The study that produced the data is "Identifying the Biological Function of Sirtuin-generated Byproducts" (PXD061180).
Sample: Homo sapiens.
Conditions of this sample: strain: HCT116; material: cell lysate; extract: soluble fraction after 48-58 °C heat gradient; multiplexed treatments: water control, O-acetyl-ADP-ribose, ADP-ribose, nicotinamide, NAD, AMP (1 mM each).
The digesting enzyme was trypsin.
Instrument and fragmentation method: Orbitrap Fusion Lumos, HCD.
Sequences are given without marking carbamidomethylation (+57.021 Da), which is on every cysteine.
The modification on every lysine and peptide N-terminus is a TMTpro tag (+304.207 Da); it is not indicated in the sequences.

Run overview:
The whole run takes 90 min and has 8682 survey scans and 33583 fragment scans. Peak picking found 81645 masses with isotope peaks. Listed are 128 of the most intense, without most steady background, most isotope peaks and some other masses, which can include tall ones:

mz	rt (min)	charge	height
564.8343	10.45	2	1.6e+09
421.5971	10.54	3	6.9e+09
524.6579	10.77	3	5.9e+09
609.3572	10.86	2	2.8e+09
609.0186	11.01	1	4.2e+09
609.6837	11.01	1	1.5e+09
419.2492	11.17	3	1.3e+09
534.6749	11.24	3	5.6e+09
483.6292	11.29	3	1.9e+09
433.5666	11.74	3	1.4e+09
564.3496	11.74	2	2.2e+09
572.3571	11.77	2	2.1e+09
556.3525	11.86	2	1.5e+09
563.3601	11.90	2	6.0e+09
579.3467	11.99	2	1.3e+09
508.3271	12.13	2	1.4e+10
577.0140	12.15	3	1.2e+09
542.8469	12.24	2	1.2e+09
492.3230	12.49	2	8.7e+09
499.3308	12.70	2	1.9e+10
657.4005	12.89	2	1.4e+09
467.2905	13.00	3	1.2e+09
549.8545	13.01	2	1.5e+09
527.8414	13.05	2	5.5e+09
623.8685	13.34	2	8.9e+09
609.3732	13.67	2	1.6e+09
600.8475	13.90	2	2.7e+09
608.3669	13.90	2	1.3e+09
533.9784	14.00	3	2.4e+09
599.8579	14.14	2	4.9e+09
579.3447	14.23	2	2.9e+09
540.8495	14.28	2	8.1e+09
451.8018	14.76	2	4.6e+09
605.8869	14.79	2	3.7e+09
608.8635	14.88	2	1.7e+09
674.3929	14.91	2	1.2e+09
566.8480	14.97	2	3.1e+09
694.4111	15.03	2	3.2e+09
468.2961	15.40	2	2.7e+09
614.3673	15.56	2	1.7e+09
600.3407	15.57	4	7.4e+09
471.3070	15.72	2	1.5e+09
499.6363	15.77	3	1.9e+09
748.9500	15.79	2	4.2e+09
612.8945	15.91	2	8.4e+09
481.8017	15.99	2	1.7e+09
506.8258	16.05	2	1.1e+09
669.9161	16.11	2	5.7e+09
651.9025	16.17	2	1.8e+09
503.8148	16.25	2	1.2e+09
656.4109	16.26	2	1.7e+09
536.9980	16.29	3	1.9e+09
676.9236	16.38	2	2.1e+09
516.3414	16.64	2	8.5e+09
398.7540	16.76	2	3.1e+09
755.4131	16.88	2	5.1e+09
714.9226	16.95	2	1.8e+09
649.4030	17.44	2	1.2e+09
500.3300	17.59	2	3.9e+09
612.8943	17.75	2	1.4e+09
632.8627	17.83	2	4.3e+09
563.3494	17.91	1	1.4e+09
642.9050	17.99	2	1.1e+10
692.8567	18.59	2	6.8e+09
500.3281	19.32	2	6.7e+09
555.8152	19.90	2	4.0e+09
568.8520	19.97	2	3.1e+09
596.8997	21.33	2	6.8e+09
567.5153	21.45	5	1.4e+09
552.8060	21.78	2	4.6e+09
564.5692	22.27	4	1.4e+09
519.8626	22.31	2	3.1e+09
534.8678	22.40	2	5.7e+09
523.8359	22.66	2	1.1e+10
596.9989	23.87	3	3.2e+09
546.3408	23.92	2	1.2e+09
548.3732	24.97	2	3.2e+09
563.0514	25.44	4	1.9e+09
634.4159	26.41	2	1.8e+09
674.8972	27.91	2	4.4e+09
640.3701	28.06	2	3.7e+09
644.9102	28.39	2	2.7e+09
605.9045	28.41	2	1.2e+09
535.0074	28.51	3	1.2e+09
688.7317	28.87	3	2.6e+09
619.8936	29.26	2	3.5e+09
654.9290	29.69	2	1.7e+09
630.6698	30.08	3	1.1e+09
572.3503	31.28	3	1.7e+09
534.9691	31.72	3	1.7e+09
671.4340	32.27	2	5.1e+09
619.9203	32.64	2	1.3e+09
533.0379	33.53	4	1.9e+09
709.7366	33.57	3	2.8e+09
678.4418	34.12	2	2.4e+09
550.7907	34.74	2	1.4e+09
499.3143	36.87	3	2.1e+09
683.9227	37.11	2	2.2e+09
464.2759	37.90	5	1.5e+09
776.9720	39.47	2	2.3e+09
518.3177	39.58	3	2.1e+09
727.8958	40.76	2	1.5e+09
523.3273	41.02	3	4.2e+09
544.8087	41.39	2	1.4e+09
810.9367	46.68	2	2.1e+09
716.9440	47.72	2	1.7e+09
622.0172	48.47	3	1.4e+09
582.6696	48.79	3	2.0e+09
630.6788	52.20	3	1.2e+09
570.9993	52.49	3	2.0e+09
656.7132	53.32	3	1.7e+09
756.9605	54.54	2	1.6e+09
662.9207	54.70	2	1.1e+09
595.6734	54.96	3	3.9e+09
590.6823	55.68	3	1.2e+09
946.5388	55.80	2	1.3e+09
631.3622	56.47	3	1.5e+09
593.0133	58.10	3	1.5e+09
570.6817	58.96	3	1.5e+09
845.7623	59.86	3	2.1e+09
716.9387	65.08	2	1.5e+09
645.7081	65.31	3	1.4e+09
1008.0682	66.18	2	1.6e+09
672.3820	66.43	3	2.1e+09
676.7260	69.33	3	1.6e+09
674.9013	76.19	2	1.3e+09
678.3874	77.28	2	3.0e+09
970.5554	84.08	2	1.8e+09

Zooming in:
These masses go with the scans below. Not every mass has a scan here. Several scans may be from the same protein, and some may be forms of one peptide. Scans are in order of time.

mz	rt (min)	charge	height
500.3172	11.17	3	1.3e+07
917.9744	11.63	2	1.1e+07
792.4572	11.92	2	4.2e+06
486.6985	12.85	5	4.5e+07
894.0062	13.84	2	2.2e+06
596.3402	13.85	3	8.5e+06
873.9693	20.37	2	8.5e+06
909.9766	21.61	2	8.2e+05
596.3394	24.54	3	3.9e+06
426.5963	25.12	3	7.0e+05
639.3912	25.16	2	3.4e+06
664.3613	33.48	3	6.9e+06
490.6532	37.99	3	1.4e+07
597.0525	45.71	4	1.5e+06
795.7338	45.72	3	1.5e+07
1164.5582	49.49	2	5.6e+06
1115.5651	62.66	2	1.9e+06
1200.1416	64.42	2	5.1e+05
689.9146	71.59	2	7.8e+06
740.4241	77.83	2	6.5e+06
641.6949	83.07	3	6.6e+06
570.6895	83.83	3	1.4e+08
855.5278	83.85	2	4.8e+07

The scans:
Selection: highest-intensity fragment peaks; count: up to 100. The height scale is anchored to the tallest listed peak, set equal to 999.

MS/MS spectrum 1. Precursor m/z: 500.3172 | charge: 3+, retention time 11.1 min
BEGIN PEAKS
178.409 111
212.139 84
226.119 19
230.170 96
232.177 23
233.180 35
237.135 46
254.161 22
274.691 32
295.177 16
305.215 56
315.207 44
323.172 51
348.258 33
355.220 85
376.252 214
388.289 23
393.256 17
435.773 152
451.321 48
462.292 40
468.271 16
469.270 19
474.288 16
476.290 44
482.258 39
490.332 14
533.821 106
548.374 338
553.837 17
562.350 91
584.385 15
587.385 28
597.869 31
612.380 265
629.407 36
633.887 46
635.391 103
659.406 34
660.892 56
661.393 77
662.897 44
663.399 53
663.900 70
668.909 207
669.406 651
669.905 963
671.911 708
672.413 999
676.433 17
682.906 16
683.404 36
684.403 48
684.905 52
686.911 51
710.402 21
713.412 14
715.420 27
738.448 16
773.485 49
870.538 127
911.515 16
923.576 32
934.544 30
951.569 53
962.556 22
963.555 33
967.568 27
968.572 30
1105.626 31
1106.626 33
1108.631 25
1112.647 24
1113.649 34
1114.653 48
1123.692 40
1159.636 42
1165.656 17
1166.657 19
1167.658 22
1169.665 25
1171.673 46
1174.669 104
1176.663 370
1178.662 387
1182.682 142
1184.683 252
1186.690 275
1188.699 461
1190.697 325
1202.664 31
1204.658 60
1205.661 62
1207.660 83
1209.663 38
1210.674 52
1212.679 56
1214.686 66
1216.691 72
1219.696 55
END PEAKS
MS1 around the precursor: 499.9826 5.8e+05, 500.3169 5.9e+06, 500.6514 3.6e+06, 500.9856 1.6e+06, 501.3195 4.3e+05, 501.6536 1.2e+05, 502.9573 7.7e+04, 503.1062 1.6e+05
Candidate sequences:
* APRPPQPK: almost certain
Source protein: Bromodomain-containing protein 2 (BRD2, P25440)
Labelled peaks:
y2^2: 274.691
intact tag: 305.215
b3^2: 315.207
a1: 348.258
b4-17^2: 355.220
b1: 376.252
y5^2: 435.773
y1: 451.321
b6^2: 476.290
y2: 548.374
y7-17^2: 553.837
y7^2: 562.350
b3-17: 612.380
b3: 629.407
y3-17: 659.406
y3: 676.433
y4: 773.485
y5: 870.538
a6: 923.576
b6-17: 934.544
b6: 951.569
y7: 1123.692

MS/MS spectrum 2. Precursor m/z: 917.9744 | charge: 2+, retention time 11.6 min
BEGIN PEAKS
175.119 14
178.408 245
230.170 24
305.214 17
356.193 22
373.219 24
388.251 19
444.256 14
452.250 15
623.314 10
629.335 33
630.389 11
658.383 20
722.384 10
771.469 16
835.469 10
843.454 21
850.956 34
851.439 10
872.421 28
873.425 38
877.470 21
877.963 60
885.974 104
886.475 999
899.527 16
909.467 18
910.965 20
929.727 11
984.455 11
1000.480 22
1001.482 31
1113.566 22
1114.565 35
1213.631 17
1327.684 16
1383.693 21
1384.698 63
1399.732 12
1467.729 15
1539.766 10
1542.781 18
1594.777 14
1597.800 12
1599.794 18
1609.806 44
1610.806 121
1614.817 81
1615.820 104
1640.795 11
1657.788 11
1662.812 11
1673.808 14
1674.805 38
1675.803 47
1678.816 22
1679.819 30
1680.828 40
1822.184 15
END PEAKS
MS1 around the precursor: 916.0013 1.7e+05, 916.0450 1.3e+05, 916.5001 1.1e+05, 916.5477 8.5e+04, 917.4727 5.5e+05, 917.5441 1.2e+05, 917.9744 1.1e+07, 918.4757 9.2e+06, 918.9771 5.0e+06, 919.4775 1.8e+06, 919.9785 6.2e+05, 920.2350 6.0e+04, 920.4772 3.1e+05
Candidate sequences:
* M(+15.99)GNVLQGGEGQAPTR: highly likely
Source protein: Acetyl-CoA acetyltransferase, mitochondrial (ACAT1, P24752)
Labelled peaks:
y1: 175.119
intact tag: 305.214
y3-17: 356.193
y3: 373.219
y4: 444.256
b1: 452.250
b3: 623.314
y6: 629.335
b4-64: 658.383
b4: 722.384
b5-64: 771.469
b5: 835.469
y9: 872.421
parent-64^2: 885.974
b6-64: 899.527
parent-17^2: 909.467
y10: 1000.480
y11: 1113.566
b11-64: 1327.684
y14: 1383.693

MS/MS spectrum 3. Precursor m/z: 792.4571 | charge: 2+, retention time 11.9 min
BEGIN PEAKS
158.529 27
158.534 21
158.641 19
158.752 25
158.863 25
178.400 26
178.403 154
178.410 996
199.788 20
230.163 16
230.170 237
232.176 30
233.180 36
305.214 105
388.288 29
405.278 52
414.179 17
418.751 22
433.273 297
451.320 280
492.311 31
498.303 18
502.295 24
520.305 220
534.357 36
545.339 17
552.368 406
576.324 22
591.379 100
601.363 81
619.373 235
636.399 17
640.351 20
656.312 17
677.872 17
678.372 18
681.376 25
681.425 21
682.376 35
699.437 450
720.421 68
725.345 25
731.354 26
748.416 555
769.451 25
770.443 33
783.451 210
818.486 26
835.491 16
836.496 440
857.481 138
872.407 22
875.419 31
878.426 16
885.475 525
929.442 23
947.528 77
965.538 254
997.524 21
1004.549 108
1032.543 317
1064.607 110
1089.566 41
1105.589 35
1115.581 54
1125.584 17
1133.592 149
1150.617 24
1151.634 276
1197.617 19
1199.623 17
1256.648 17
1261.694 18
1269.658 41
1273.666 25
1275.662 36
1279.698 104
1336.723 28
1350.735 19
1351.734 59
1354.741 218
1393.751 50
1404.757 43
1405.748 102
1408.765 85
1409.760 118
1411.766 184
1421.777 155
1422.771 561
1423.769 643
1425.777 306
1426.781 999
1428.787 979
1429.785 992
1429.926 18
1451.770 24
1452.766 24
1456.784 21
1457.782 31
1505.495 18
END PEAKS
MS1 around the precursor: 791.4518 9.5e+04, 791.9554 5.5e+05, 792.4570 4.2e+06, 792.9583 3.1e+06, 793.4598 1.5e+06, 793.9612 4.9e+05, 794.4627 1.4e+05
Candidate sequences:
* QSVEHFTK: almost certain
Source protein: eIF5-mimic protein 2 (BZW1, Q7L1Q6)
Labelled peaks:
intact tag: 305.214
a1: 405.278
int. EHF: 414.179
y4^2: 418.751
b1: 433.273
y1: 451.320
a2: 492.311
b2-18: 502.295
b2: 520.305
y2-18: 534.357
y2: 552.368
y7^2: 576.324
a3: 591.379
b3-18: 601.363
b3: 619.373
y3-18: 681.425
y3: 699.437
a4: 720.421
b4: 748.416
parent-18^2: 783.451
y4-18: 818.486
y4: 836.496
a5: 857.481
b5: 885.475
y5-18: 947.528
y5: 965.538
a6: 1004.549
b6: 1032.543
y6: 1064.607
a7: 1105.589
b7-18: 1115.581
b7: 1133.592
y7: 1151.634

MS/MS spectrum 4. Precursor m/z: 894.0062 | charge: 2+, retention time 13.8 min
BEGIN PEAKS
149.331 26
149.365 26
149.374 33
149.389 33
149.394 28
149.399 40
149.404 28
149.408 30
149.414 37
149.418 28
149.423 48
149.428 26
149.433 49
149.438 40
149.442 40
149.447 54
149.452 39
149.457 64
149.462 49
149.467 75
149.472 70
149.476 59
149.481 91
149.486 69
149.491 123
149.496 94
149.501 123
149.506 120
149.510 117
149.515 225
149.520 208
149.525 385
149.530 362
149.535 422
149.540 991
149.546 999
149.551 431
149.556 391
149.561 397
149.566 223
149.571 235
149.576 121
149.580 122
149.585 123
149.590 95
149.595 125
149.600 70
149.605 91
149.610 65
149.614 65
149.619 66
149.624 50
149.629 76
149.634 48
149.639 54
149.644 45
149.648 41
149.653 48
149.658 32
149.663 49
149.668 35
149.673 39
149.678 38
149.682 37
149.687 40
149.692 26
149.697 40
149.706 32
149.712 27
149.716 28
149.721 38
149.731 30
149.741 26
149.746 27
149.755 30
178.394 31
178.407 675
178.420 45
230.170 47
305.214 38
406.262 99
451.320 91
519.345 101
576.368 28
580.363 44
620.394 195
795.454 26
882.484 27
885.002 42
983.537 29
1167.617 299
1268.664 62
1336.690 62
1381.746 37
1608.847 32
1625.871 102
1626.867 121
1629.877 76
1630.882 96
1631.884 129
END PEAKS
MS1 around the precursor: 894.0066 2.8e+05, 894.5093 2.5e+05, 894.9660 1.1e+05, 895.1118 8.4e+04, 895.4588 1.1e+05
Candidate sequences:
* TLTPSTSSQEK: highly likely
Source protein: Aftiphilin (AFTPH, Q6ULP2)
Labelled peaks:
intact tag: 305.214
b1: 406.262
y1: 451.320
b2: 519.345
y2: 580.363
b3: 620.394
y4: 795.454
y5: 882.484
parent-18^2: 885.002
y6: 983.537
y8: 1167.617
y9: 1268.664
b10: 1336.690
y10: 1381.746

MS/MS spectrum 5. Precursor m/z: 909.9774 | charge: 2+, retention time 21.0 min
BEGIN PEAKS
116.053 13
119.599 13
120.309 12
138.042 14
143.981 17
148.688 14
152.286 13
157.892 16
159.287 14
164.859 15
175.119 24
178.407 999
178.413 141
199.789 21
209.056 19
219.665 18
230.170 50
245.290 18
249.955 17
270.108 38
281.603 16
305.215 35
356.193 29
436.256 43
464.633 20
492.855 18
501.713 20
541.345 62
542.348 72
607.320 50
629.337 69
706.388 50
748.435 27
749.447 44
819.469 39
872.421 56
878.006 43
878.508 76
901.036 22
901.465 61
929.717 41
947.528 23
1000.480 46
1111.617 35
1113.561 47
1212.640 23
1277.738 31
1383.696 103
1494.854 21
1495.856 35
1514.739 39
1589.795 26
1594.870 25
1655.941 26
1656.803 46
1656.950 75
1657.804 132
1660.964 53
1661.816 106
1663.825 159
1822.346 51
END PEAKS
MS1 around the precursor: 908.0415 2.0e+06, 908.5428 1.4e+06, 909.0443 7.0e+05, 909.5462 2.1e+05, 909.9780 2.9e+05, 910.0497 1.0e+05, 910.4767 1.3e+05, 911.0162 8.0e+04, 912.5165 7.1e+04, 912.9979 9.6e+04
Against scan 2, the neutral mass is about 15.99 Da lighter. The peaks in common include scan 2's y1, y6, y9, y10, y11 and y14. Moved by the same mass: scan 2's b1 to 436.256, b3 to 607.320, b4 to 706.388, b5 to 819.469.
Candidate sequences:
* MGNVLQGGEGQAPTR: almost certain
Source protein: Acetyl-CoA acetyltransferase, mitochondrial (ACAT1, P24752)
Labelled peaks:
y1: 175.119
intact tag: 305.215
y3-17: 356.193
b1: 436.256
b3: 607.320
y6: 629.337
b4: 706.388
b5: 819.469
y9: 872.421
parent-17^2: 901.465
b6: 947.528
y10: 1000.480
y11: 1113.561
y12: 1212.640
y14: 1383.696

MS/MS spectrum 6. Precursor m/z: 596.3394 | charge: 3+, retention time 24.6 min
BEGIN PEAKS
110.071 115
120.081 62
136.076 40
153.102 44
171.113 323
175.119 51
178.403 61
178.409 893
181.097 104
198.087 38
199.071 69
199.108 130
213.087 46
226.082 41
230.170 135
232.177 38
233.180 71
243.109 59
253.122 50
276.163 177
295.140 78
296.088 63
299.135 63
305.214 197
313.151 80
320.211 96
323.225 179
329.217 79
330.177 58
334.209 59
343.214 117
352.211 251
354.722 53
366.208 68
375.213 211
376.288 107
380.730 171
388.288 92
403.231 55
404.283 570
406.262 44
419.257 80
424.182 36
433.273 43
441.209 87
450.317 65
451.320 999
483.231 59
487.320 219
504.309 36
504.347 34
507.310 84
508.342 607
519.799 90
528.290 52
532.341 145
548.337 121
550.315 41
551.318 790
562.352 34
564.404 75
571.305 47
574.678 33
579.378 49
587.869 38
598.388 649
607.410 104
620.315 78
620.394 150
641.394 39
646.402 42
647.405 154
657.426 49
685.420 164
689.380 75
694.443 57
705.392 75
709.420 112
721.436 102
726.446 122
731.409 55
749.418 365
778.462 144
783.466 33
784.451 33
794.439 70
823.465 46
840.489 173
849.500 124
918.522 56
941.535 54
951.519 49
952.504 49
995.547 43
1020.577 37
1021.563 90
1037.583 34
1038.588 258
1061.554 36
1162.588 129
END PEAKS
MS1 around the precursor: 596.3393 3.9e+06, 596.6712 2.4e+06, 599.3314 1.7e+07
Candidate sequences:
* VM(+15.99)PTPTNQFK: almost certain
Source protein: G2 and S phase-expressed protein 1 (GTSE1, Q9NYZ3)
Labelled peaks:
imm. F: 120.081
int. PTN-18: 295.140
intact tag: 305.214
int. PTN: 313.151
a1: 376.288
b1: 404.283
int. PTNQ: 441.209
y1: 451.320
b2-64: 487.320
y6^2: 519.799
b2: 551.318
y2: 598.388
b4-64: 685.420
y3-17: 709.420
y3: 726.446
b4-18: 731.409
b4: 749.418
y4-17: 823.465
y4: 840.489
y5: 941.535
y6-18: 1020.577
y6-17: 1021.563
y6: 1038.588
b7: 1061.554

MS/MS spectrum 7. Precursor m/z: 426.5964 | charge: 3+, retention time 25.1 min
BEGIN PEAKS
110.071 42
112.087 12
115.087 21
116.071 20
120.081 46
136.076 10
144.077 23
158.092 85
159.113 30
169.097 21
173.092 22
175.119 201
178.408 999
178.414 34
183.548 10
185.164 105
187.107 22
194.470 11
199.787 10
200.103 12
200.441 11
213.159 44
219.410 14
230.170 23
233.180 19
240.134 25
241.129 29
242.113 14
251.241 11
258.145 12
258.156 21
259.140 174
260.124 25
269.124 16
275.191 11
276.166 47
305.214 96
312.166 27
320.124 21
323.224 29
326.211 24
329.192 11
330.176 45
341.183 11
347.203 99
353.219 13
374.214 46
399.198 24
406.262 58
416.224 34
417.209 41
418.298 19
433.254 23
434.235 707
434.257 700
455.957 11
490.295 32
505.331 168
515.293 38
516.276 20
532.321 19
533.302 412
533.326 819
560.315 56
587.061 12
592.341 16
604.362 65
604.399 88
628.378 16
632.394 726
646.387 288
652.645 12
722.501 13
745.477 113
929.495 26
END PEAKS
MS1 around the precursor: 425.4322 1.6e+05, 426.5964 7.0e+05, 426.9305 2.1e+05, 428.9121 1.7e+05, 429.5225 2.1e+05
Candidate sequences:
* EVVIVSATR: almost certain
Source protein: Acetyl-CoA acetyltransferase, mitochondrial (ACAT1, P24752)
Labelled peaks:
imm. R-17: 112.087
y1-17: 158.092
int. VS-28: 159.113
int. VS-18: 169.097
int. AT: 173.092
y1: 175.119
int. VI-28: 185.164
int. VS: 187.107
int. VI: 213.159
int. VSA-18: 240.134
int. SAT-18: 242.113
int. VSA: 258.145
y2-18: 258.156
y2-17: 259.140
int. SAT: 260.124
y2: 276.166
intact tag: 305.214
y3-18: 329.192
y3-17: 330.176
y3: 347.203
a1: 406.262
y4-18: 416.224
y4-17: 417.209
y4: 434.235
b1: 434.257
a2: 505.331
y5-18: 515.293
y5-17: 516.276
y5: 533.302
b2: 533.326
a3: 604.399
y6-18: 628.378
b3: 632.394
y6: 646.387
b4: 745.477

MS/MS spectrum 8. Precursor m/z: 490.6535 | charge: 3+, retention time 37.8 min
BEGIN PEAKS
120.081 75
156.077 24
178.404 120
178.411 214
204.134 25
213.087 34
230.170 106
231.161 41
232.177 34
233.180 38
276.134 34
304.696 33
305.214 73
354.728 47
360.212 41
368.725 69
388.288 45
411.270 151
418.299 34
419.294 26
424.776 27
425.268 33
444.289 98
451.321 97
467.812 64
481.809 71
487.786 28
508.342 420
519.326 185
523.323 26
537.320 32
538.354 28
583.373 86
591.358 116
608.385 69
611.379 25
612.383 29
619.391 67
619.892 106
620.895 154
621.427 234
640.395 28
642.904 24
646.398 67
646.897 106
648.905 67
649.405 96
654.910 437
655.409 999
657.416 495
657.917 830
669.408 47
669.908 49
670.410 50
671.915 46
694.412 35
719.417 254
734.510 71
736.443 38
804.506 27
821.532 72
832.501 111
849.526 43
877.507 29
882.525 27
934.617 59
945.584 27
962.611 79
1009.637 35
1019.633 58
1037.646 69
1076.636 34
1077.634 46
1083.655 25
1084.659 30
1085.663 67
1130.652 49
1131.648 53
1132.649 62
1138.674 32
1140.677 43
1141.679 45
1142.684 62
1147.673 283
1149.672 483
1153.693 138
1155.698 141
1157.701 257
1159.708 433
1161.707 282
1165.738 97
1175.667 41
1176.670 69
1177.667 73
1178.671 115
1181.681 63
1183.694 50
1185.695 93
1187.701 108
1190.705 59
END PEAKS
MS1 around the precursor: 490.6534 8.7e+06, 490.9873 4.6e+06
Candidate sequences:
* RFQILGK: almost certain
Source protein: DnaJ homolog subfamily C member 9 (DNAJC9, Q8WXX5)
Labelled peaks:
imm. F: 120.081
b1^2: 231.161
b2^2: 304.696
intact tag: 305.214
b3-17^2: 360.212
b3^2: 368.725
b4^2: 425.268
y1: 451.321
b5^2: 481.809
y2: 508.342
b2-17: 591.358
b2: 608.385
y3: 621.427
b3-17: 719.417
y4: 734.510
b3: 736.443
a4: 821.532
b4-17: 832.501
b4: 849.526
a5: 934.617
b5-17: 945.584
b5: 962.611
y6: 1009.637
b6: 1019.633

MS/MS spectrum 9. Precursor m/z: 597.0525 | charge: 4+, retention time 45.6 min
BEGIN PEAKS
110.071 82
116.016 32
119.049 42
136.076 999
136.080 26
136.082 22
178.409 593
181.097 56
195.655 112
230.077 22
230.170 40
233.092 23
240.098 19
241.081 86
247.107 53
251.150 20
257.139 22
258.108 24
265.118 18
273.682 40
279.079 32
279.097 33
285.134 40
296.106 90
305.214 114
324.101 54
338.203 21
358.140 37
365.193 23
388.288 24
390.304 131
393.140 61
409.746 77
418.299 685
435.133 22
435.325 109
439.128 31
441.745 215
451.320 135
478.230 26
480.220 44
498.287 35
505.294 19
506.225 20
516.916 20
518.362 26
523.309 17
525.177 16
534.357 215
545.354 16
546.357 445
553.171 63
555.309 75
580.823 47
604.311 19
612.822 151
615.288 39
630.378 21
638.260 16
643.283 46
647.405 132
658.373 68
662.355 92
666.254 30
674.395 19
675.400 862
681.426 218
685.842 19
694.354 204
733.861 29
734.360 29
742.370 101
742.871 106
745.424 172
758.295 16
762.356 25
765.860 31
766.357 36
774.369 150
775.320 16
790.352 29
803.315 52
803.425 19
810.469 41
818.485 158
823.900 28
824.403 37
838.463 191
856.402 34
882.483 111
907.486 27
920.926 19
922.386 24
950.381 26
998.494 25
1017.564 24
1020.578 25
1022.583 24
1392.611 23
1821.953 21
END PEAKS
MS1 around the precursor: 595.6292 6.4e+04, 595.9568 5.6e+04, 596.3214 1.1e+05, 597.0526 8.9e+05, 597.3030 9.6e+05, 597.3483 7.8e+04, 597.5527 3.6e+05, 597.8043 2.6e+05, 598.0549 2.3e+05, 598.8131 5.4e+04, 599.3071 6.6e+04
Candidate sequences:
* IQEYCYDNIHFM(+15.99)K: almost certain
Source protein: eIF5-mimic protein 2 (BZW1, Q7L1Q6)
Labelled peaks:
imm. H: 110.071
imm. Y: 136.076
int. DN: 230.077
int. QE-18: 240.098
int. IH: 251.150
int. HF-28: 257.139
int. QE: 258.108
int. YD: 279.097
int. HF: 285.134
int. YC-28: 296.106
intact tag: 305.214
int. YC: 324.101
int. NIH: 365.193
a1: 390.304
int. YDN: 393.140
y4-64^2: 409.746
b1: 418.299
int. CYD: 439.128
y4^2: 441.745
y1: 451.320
int. DNIH: 480.220
y5^2: 498.287
int. YDNI: 506.225
a2: 518.362
y6-64^2: 523.309
y2-64: 534.357
b2: 546.357
int. CYDN: 553.171
y6^2: 555.309
y7-64^2: 580.823
y7-17^2: 604.311
y7^2: 612.822
a3: 647.405
b3-17: 658.373
y8-64^2: 662.355
b3: 675.400
y3-64: 681.426
y8-17^2: 685.842
y8^2: 694.354
y9-64^2: 742.370
y9-64^2 iso1: 742.871
y3: 745.424
y9-17^2: 765.860
y9-17^2 iso1: 766.357
y9^2: 774.369
a4: 810.469
y4-64: 818.485
b4: 838.463
y4: 882.483
b5: 998.494

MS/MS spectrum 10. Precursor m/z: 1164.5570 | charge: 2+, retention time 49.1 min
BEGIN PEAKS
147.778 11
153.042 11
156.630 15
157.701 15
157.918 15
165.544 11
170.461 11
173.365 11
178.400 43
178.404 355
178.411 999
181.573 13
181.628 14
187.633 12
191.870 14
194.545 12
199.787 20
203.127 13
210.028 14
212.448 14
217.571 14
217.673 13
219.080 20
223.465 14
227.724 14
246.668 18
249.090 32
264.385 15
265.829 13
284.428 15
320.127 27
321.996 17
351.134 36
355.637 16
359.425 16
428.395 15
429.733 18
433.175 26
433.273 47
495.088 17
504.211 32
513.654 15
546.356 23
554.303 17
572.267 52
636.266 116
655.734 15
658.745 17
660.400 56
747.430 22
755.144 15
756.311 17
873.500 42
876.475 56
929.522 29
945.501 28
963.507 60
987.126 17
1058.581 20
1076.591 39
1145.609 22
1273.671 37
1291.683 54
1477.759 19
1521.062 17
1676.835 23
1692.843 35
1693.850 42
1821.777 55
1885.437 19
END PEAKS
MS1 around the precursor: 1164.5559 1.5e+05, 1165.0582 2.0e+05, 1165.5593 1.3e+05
Candidate sequences:
* QLNSESLSQWTNPSTM(+15.99)AN: almost certain
Source protein: Serpin B5 (SERPINB5, P36952)
Labelled peaks:
int. TM(+15.99)A: 320.127
y3: 351.134
int. PSTM(+15.99): 433.175
b1: 433.273
int. PSTM(+15.99)A: 504.211
b2: 546.356
y6-64: 572.267
y6: 636.266
b3: 660.400
b4: 747.430
b5: 876.475
b6-18: 945.501
b6: 963.507
b7-18: 1058.581
b7: 1076.591
b8-18: 1145.609
b9-18: 1273.671
b9: 1291.683
b10: 1477.759
b12: 1692.843
b12 iso1: 1693.850

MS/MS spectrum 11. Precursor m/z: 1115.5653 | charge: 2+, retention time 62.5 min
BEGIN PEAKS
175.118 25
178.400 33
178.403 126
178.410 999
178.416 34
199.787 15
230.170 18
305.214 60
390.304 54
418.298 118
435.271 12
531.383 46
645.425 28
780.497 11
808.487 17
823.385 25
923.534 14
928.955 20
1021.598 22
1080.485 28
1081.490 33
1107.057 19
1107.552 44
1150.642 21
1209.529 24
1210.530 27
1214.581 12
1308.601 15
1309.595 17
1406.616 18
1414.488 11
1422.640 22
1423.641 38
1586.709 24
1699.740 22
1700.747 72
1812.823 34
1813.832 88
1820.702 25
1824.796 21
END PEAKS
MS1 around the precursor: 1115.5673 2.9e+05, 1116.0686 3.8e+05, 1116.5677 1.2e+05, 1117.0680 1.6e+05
Candidate sequences:
* IINYNVEQECNNFLR: almost certain
Source protein: WASH complex subunit 5 (WASHC5, Q12768)
Labelled peaks:
y1: 175.118
intact tag: 305.214
a1: 390.304
b1: 418.298
y3: 435.271
b2: 531.383
b3: 645.425
a4: 780.497
b4: 808.487
y6: 823.385
b6: 1021.598
y8: 1080.485
y8 iso1: 1081.490
parent-17^2: 1107.057
parent-17^2 iso1: 1107.552
b7: 1150.642
y9: 1209.529
y9 iso1: 1210.530
y10: 1308.601
y10 iso1: 1309.595
y11: 1422.640
y11 iso1: 1423.641
y13: 1699.740
y14: 1812.823

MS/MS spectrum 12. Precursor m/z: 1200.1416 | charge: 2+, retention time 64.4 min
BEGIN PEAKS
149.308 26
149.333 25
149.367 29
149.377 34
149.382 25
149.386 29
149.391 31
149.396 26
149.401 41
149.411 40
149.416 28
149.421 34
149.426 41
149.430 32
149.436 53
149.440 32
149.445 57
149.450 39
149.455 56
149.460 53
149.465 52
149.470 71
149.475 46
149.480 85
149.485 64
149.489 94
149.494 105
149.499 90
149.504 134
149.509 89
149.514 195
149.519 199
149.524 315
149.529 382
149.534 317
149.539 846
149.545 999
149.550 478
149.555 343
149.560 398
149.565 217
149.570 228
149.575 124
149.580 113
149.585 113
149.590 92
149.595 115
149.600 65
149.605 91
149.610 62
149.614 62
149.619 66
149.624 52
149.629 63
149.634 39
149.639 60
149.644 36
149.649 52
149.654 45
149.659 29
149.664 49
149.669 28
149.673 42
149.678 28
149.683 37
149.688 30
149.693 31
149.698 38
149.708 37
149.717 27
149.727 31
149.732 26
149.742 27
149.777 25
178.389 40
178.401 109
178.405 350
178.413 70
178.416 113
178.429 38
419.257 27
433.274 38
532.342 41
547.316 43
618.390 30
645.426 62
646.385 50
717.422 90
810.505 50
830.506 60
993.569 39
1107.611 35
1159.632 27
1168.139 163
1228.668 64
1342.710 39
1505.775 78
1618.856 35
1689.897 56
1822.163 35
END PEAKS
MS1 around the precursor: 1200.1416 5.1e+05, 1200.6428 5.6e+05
Candidate sequences:
* QNVAIYNPSM(+15.99)GVSVLAPYR: highly likely
Source protein: Nectin-1 (NECTIN1, Q15223)
Labelled peaks:
b1: 433.274
b2: 547.316
a3: 618.390
b3: 646.385
b4: 717.422
b5: 830.506
b6: 993.569
b7: 1107.611
parent-64^2: 1168.139
y12-64: 1228.668
y13-64: 1342.710
y14-64: 1505.775
y15-64: 1618.856
y16-64: 1689.897

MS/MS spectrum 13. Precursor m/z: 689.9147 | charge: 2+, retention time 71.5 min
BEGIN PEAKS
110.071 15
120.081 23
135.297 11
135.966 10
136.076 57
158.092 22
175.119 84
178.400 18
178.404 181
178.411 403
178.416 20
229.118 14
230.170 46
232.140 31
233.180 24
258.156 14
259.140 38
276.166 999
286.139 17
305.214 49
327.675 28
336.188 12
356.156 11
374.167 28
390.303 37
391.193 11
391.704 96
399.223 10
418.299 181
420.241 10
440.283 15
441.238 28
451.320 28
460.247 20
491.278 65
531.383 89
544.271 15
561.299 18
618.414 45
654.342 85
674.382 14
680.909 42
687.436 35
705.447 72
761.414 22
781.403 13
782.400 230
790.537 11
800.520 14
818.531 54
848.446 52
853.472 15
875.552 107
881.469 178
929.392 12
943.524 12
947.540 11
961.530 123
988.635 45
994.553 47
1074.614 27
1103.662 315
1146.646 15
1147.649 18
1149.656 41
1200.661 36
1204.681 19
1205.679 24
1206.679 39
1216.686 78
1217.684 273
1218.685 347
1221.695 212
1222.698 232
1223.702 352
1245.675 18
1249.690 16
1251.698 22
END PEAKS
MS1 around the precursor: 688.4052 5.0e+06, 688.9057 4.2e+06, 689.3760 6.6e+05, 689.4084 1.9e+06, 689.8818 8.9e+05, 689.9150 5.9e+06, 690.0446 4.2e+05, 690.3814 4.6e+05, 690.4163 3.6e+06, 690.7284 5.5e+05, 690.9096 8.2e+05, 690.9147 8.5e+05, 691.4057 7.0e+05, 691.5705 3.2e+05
Candidate sequences:
* LLSSLGIDTR: almost certain
Source protein: Aftiphilin (AFTPH, Q6ULP2)
Labelled peaks:
y1-17: 158.092
y1: 175.119
int. ID: 229.118
y2-18: 258.156
y2-17: 259.140
y2: 276.166
int. GID: 286.139
intact tag: 305.214
y3-17: 374.167
a1: 390.303
y3: 391.193
int. LGID: 399.223
b1: 418.299
b2: 531.383
y5-17: 544.271
y5: 561.299
b3: 618.414
y6: 674.382
parent-18^2: 680.909
b4-18: 687.436
b4: 705.447
y7: 761.414
a5: 790.537
b5-18: 800.520
b5: 818.531
y8: 848.446
b6: 875.552
y9-18: 943.524
y9: 961.530
b7: 988.635
b8: 1103.662

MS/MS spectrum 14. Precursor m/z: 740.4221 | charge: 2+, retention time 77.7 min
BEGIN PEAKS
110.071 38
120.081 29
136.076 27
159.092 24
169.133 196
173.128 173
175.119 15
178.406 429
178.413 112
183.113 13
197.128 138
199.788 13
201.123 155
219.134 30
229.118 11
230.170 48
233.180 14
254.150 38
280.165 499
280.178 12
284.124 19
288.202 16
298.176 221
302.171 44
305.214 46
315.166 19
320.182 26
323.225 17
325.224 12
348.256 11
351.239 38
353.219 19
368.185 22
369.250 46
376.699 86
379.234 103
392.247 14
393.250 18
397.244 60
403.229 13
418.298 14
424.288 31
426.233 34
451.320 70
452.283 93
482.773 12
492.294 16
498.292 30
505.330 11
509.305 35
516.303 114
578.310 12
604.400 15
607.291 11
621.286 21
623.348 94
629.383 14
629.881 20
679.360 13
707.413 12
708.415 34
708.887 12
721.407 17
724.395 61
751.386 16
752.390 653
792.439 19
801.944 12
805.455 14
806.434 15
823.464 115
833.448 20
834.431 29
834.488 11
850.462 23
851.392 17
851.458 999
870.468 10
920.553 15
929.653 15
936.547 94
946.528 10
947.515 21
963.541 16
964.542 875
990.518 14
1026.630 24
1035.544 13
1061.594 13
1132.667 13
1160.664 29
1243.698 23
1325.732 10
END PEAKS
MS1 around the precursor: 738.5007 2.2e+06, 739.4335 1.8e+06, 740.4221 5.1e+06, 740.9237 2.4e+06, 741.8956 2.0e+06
Candidate sequences:
* FGNEVIPVTVT: almost certain
Source protein: Acetyl-CoA acetyltransferase, mitochondrial (ACAT1, P24752)
Labelled peaks:
imm. F: 120.081
int. PV-28: 169.133
int. PV: 197.128
y2-18: 201.123
y2: 219.134
int. EV: 229.118
int. PVT-18: 280.165
int. PVT: 298.176
y3-18: 302.171
intact tag: 305.214
y3: 320.182
int. PVTV: 397.244
a1: 424.288
b1: 452.283
y5-18: 498.292
b2: 509.305
y5: 516.303
b3: 623.348
y6: 629.383
a4: 724.395
b4: 752.390
a5: 823.464
b5-18: 833.448
b5-17: 834.431
b5: 851.458
a6: 936.547
b6-18: 946.528
b6-17: 947.515
b6: 964.542
b7: 1061.594
a8: 1132.667
b8: 1160.664
b9-18: 1243.698

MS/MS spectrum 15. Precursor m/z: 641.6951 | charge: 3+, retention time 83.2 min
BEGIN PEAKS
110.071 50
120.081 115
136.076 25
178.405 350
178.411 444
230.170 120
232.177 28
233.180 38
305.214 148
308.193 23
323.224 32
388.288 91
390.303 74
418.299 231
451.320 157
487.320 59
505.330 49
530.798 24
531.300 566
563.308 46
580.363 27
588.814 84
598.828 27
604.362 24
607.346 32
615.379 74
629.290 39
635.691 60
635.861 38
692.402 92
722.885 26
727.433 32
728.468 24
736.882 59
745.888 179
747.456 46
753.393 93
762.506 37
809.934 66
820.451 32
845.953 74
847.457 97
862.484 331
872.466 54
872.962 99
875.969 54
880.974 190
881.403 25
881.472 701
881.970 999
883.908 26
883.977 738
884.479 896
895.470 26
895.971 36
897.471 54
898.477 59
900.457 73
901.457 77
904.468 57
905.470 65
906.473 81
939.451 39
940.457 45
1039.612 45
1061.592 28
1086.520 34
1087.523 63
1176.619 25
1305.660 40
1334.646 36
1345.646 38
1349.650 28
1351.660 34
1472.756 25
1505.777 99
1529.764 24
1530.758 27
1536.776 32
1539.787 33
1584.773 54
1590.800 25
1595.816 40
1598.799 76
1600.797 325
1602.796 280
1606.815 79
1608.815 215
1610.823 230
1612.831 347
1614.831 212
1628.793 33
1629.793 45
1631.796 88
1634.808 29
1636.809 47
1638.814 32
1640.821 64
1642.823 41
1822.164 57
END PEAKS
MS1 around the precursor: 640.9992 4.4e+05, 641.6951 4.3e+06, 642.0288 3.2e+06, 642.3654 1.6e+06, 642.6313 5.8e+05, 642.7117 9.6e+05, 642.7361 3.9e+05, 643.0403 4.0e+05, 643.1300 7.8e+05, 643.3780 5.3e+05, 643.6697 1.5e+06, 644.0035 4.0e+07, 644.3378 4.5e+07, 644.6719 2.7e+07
Candidate sequences: not identified

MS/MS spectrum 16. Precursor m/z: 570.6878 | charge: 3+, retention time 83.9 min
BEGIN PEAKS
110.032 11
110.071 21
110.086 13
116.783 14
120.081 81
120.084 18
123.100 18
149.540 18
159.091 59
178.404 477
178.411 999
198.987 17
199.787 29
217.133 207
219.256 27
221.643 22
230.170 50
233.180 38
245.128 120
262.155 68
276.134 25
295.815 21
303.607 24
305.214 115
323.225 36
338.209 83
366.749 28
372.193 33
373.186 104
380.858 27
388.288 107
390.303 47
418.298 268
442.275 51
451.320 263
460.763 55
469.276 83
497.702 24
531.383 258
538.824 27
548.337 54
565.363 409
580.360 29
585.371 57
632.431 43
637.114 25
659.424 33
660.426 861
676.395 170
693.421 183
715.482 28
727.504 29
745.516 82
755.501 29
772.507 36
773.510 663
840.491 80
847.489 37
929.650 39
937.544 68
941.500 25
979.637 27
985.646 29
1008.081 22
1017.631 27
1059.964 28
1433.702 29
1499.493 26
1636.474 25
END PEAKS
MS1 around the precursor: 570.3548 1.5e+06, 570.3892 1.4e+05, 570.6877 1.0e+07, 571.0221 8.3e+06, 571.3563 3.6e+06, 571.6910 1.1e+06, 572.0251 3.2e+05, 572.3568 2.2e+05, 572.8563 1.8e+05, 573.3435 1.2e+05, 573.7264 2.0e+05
Candidate sequences:
* IIELPFQNK: almost certain
Source protein: Serpin B5 (SERPINB5, P36952)
Labelled peaks:
imm. F: 120.081
int. PF-28: 217.133
int. PF: 245.128
int. FQ: 276.134
intact tag: 305.214
int. PFQ: 373.186
a1: 390.303
b1: 418.298
y1: 451.320
y5-17^2: 460.763
y5^2: 469.276
b2: 531.383
y2-17: 548.337
y2: 565.363
a3: 632.431
b3: 660.426
y3-17: 676.395
y3: 693.421
a4: 745.516
b4-18: 755.501
b4: 773.510
y4: 840.491
y5: 937.544
b6: 1017.631

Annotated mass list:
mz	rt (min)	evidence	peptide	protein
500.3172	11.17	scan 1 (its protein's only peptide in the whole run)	APRPPQPK	BRD2 (rests on one peptide)
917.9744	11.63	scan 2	M(+15.99)GNVLQGGEGQAPTR	ACAT1
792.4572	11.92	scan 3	QSVEHFTK	BZW1
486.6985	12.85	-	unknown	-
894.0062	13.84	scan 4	TLTPSTSSQEK	AFTPH
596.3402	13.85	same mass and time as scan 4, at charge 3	TLTPSTSSQEK	AFTPH
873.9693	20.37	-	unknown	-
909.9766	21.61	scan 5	MGNVLQGGEGQAPTR	ACAT1
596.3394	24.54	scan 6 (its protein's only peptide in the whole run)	VM(+15.99)PTPTNQFK	GTSE1 (rests on one peptide)
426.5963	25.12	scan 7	EVVIVSATR	ACAT1
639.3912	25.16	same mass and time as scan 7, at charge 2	EVVIVSATR	ACAT1
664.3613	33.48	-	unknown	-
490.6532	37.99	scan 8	RFQILGK	DNAJC9
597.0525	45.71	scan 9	IQEYCYDNIHFM(+15.99)K	BZW1
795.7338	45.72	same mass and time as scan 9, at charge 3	IQEYCYDNIHFM(+15.99)K	BZW1
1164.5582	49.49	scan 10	QLNSESLSQWTNPSTM(+15.99)AN	SERPINB5
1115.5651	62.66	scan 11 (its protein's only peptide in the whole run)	IINYNVEQECNNFLR	WASHC5 (rests on one peptide)
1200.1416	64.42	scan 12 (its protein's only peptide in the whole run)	QNVAIYNPSM(+15.99)GVSVLAPYR	NECTIN1 (rests on one peptide)
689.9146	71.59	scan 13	LLSSLGIDTR	AFTPH
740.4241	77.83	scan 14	FGNEVIPVTVT	ACAT1
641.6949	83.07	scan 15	unknown	-
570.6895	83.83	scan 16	IIELPFQNK	SERPINB5
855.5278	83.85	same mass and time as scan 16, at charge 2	IIELPFQNK	SERPINB5

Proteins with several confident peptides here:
- Scans 2, 5, 7 and 14: 3 peptides of Acetyl-CoA acetyltransferase, mitochondrial (ACAT1, P24752). These scans cover residues 41-49, 91-105 and 231-241 of its 427 residues.
- Scans 3 and 9: 2 peptides of eIF5-mimic protein 2 (BZW1, Q7L1Q6). These scans cover residues 224-231 and 345-357 of its 419 residues.
- Scans 4 and 13: 2 peptides of Aftiphilin (AFTPH, Q6ULP2). These scans cover residues 727-736 and 923-933 of its 936 residues.
- Scans 10 and 16: 2 peptides of Serpin B5 (SERPINB5, P36952). These scans cover residues 216-224 and 249-266 of its 375 residues.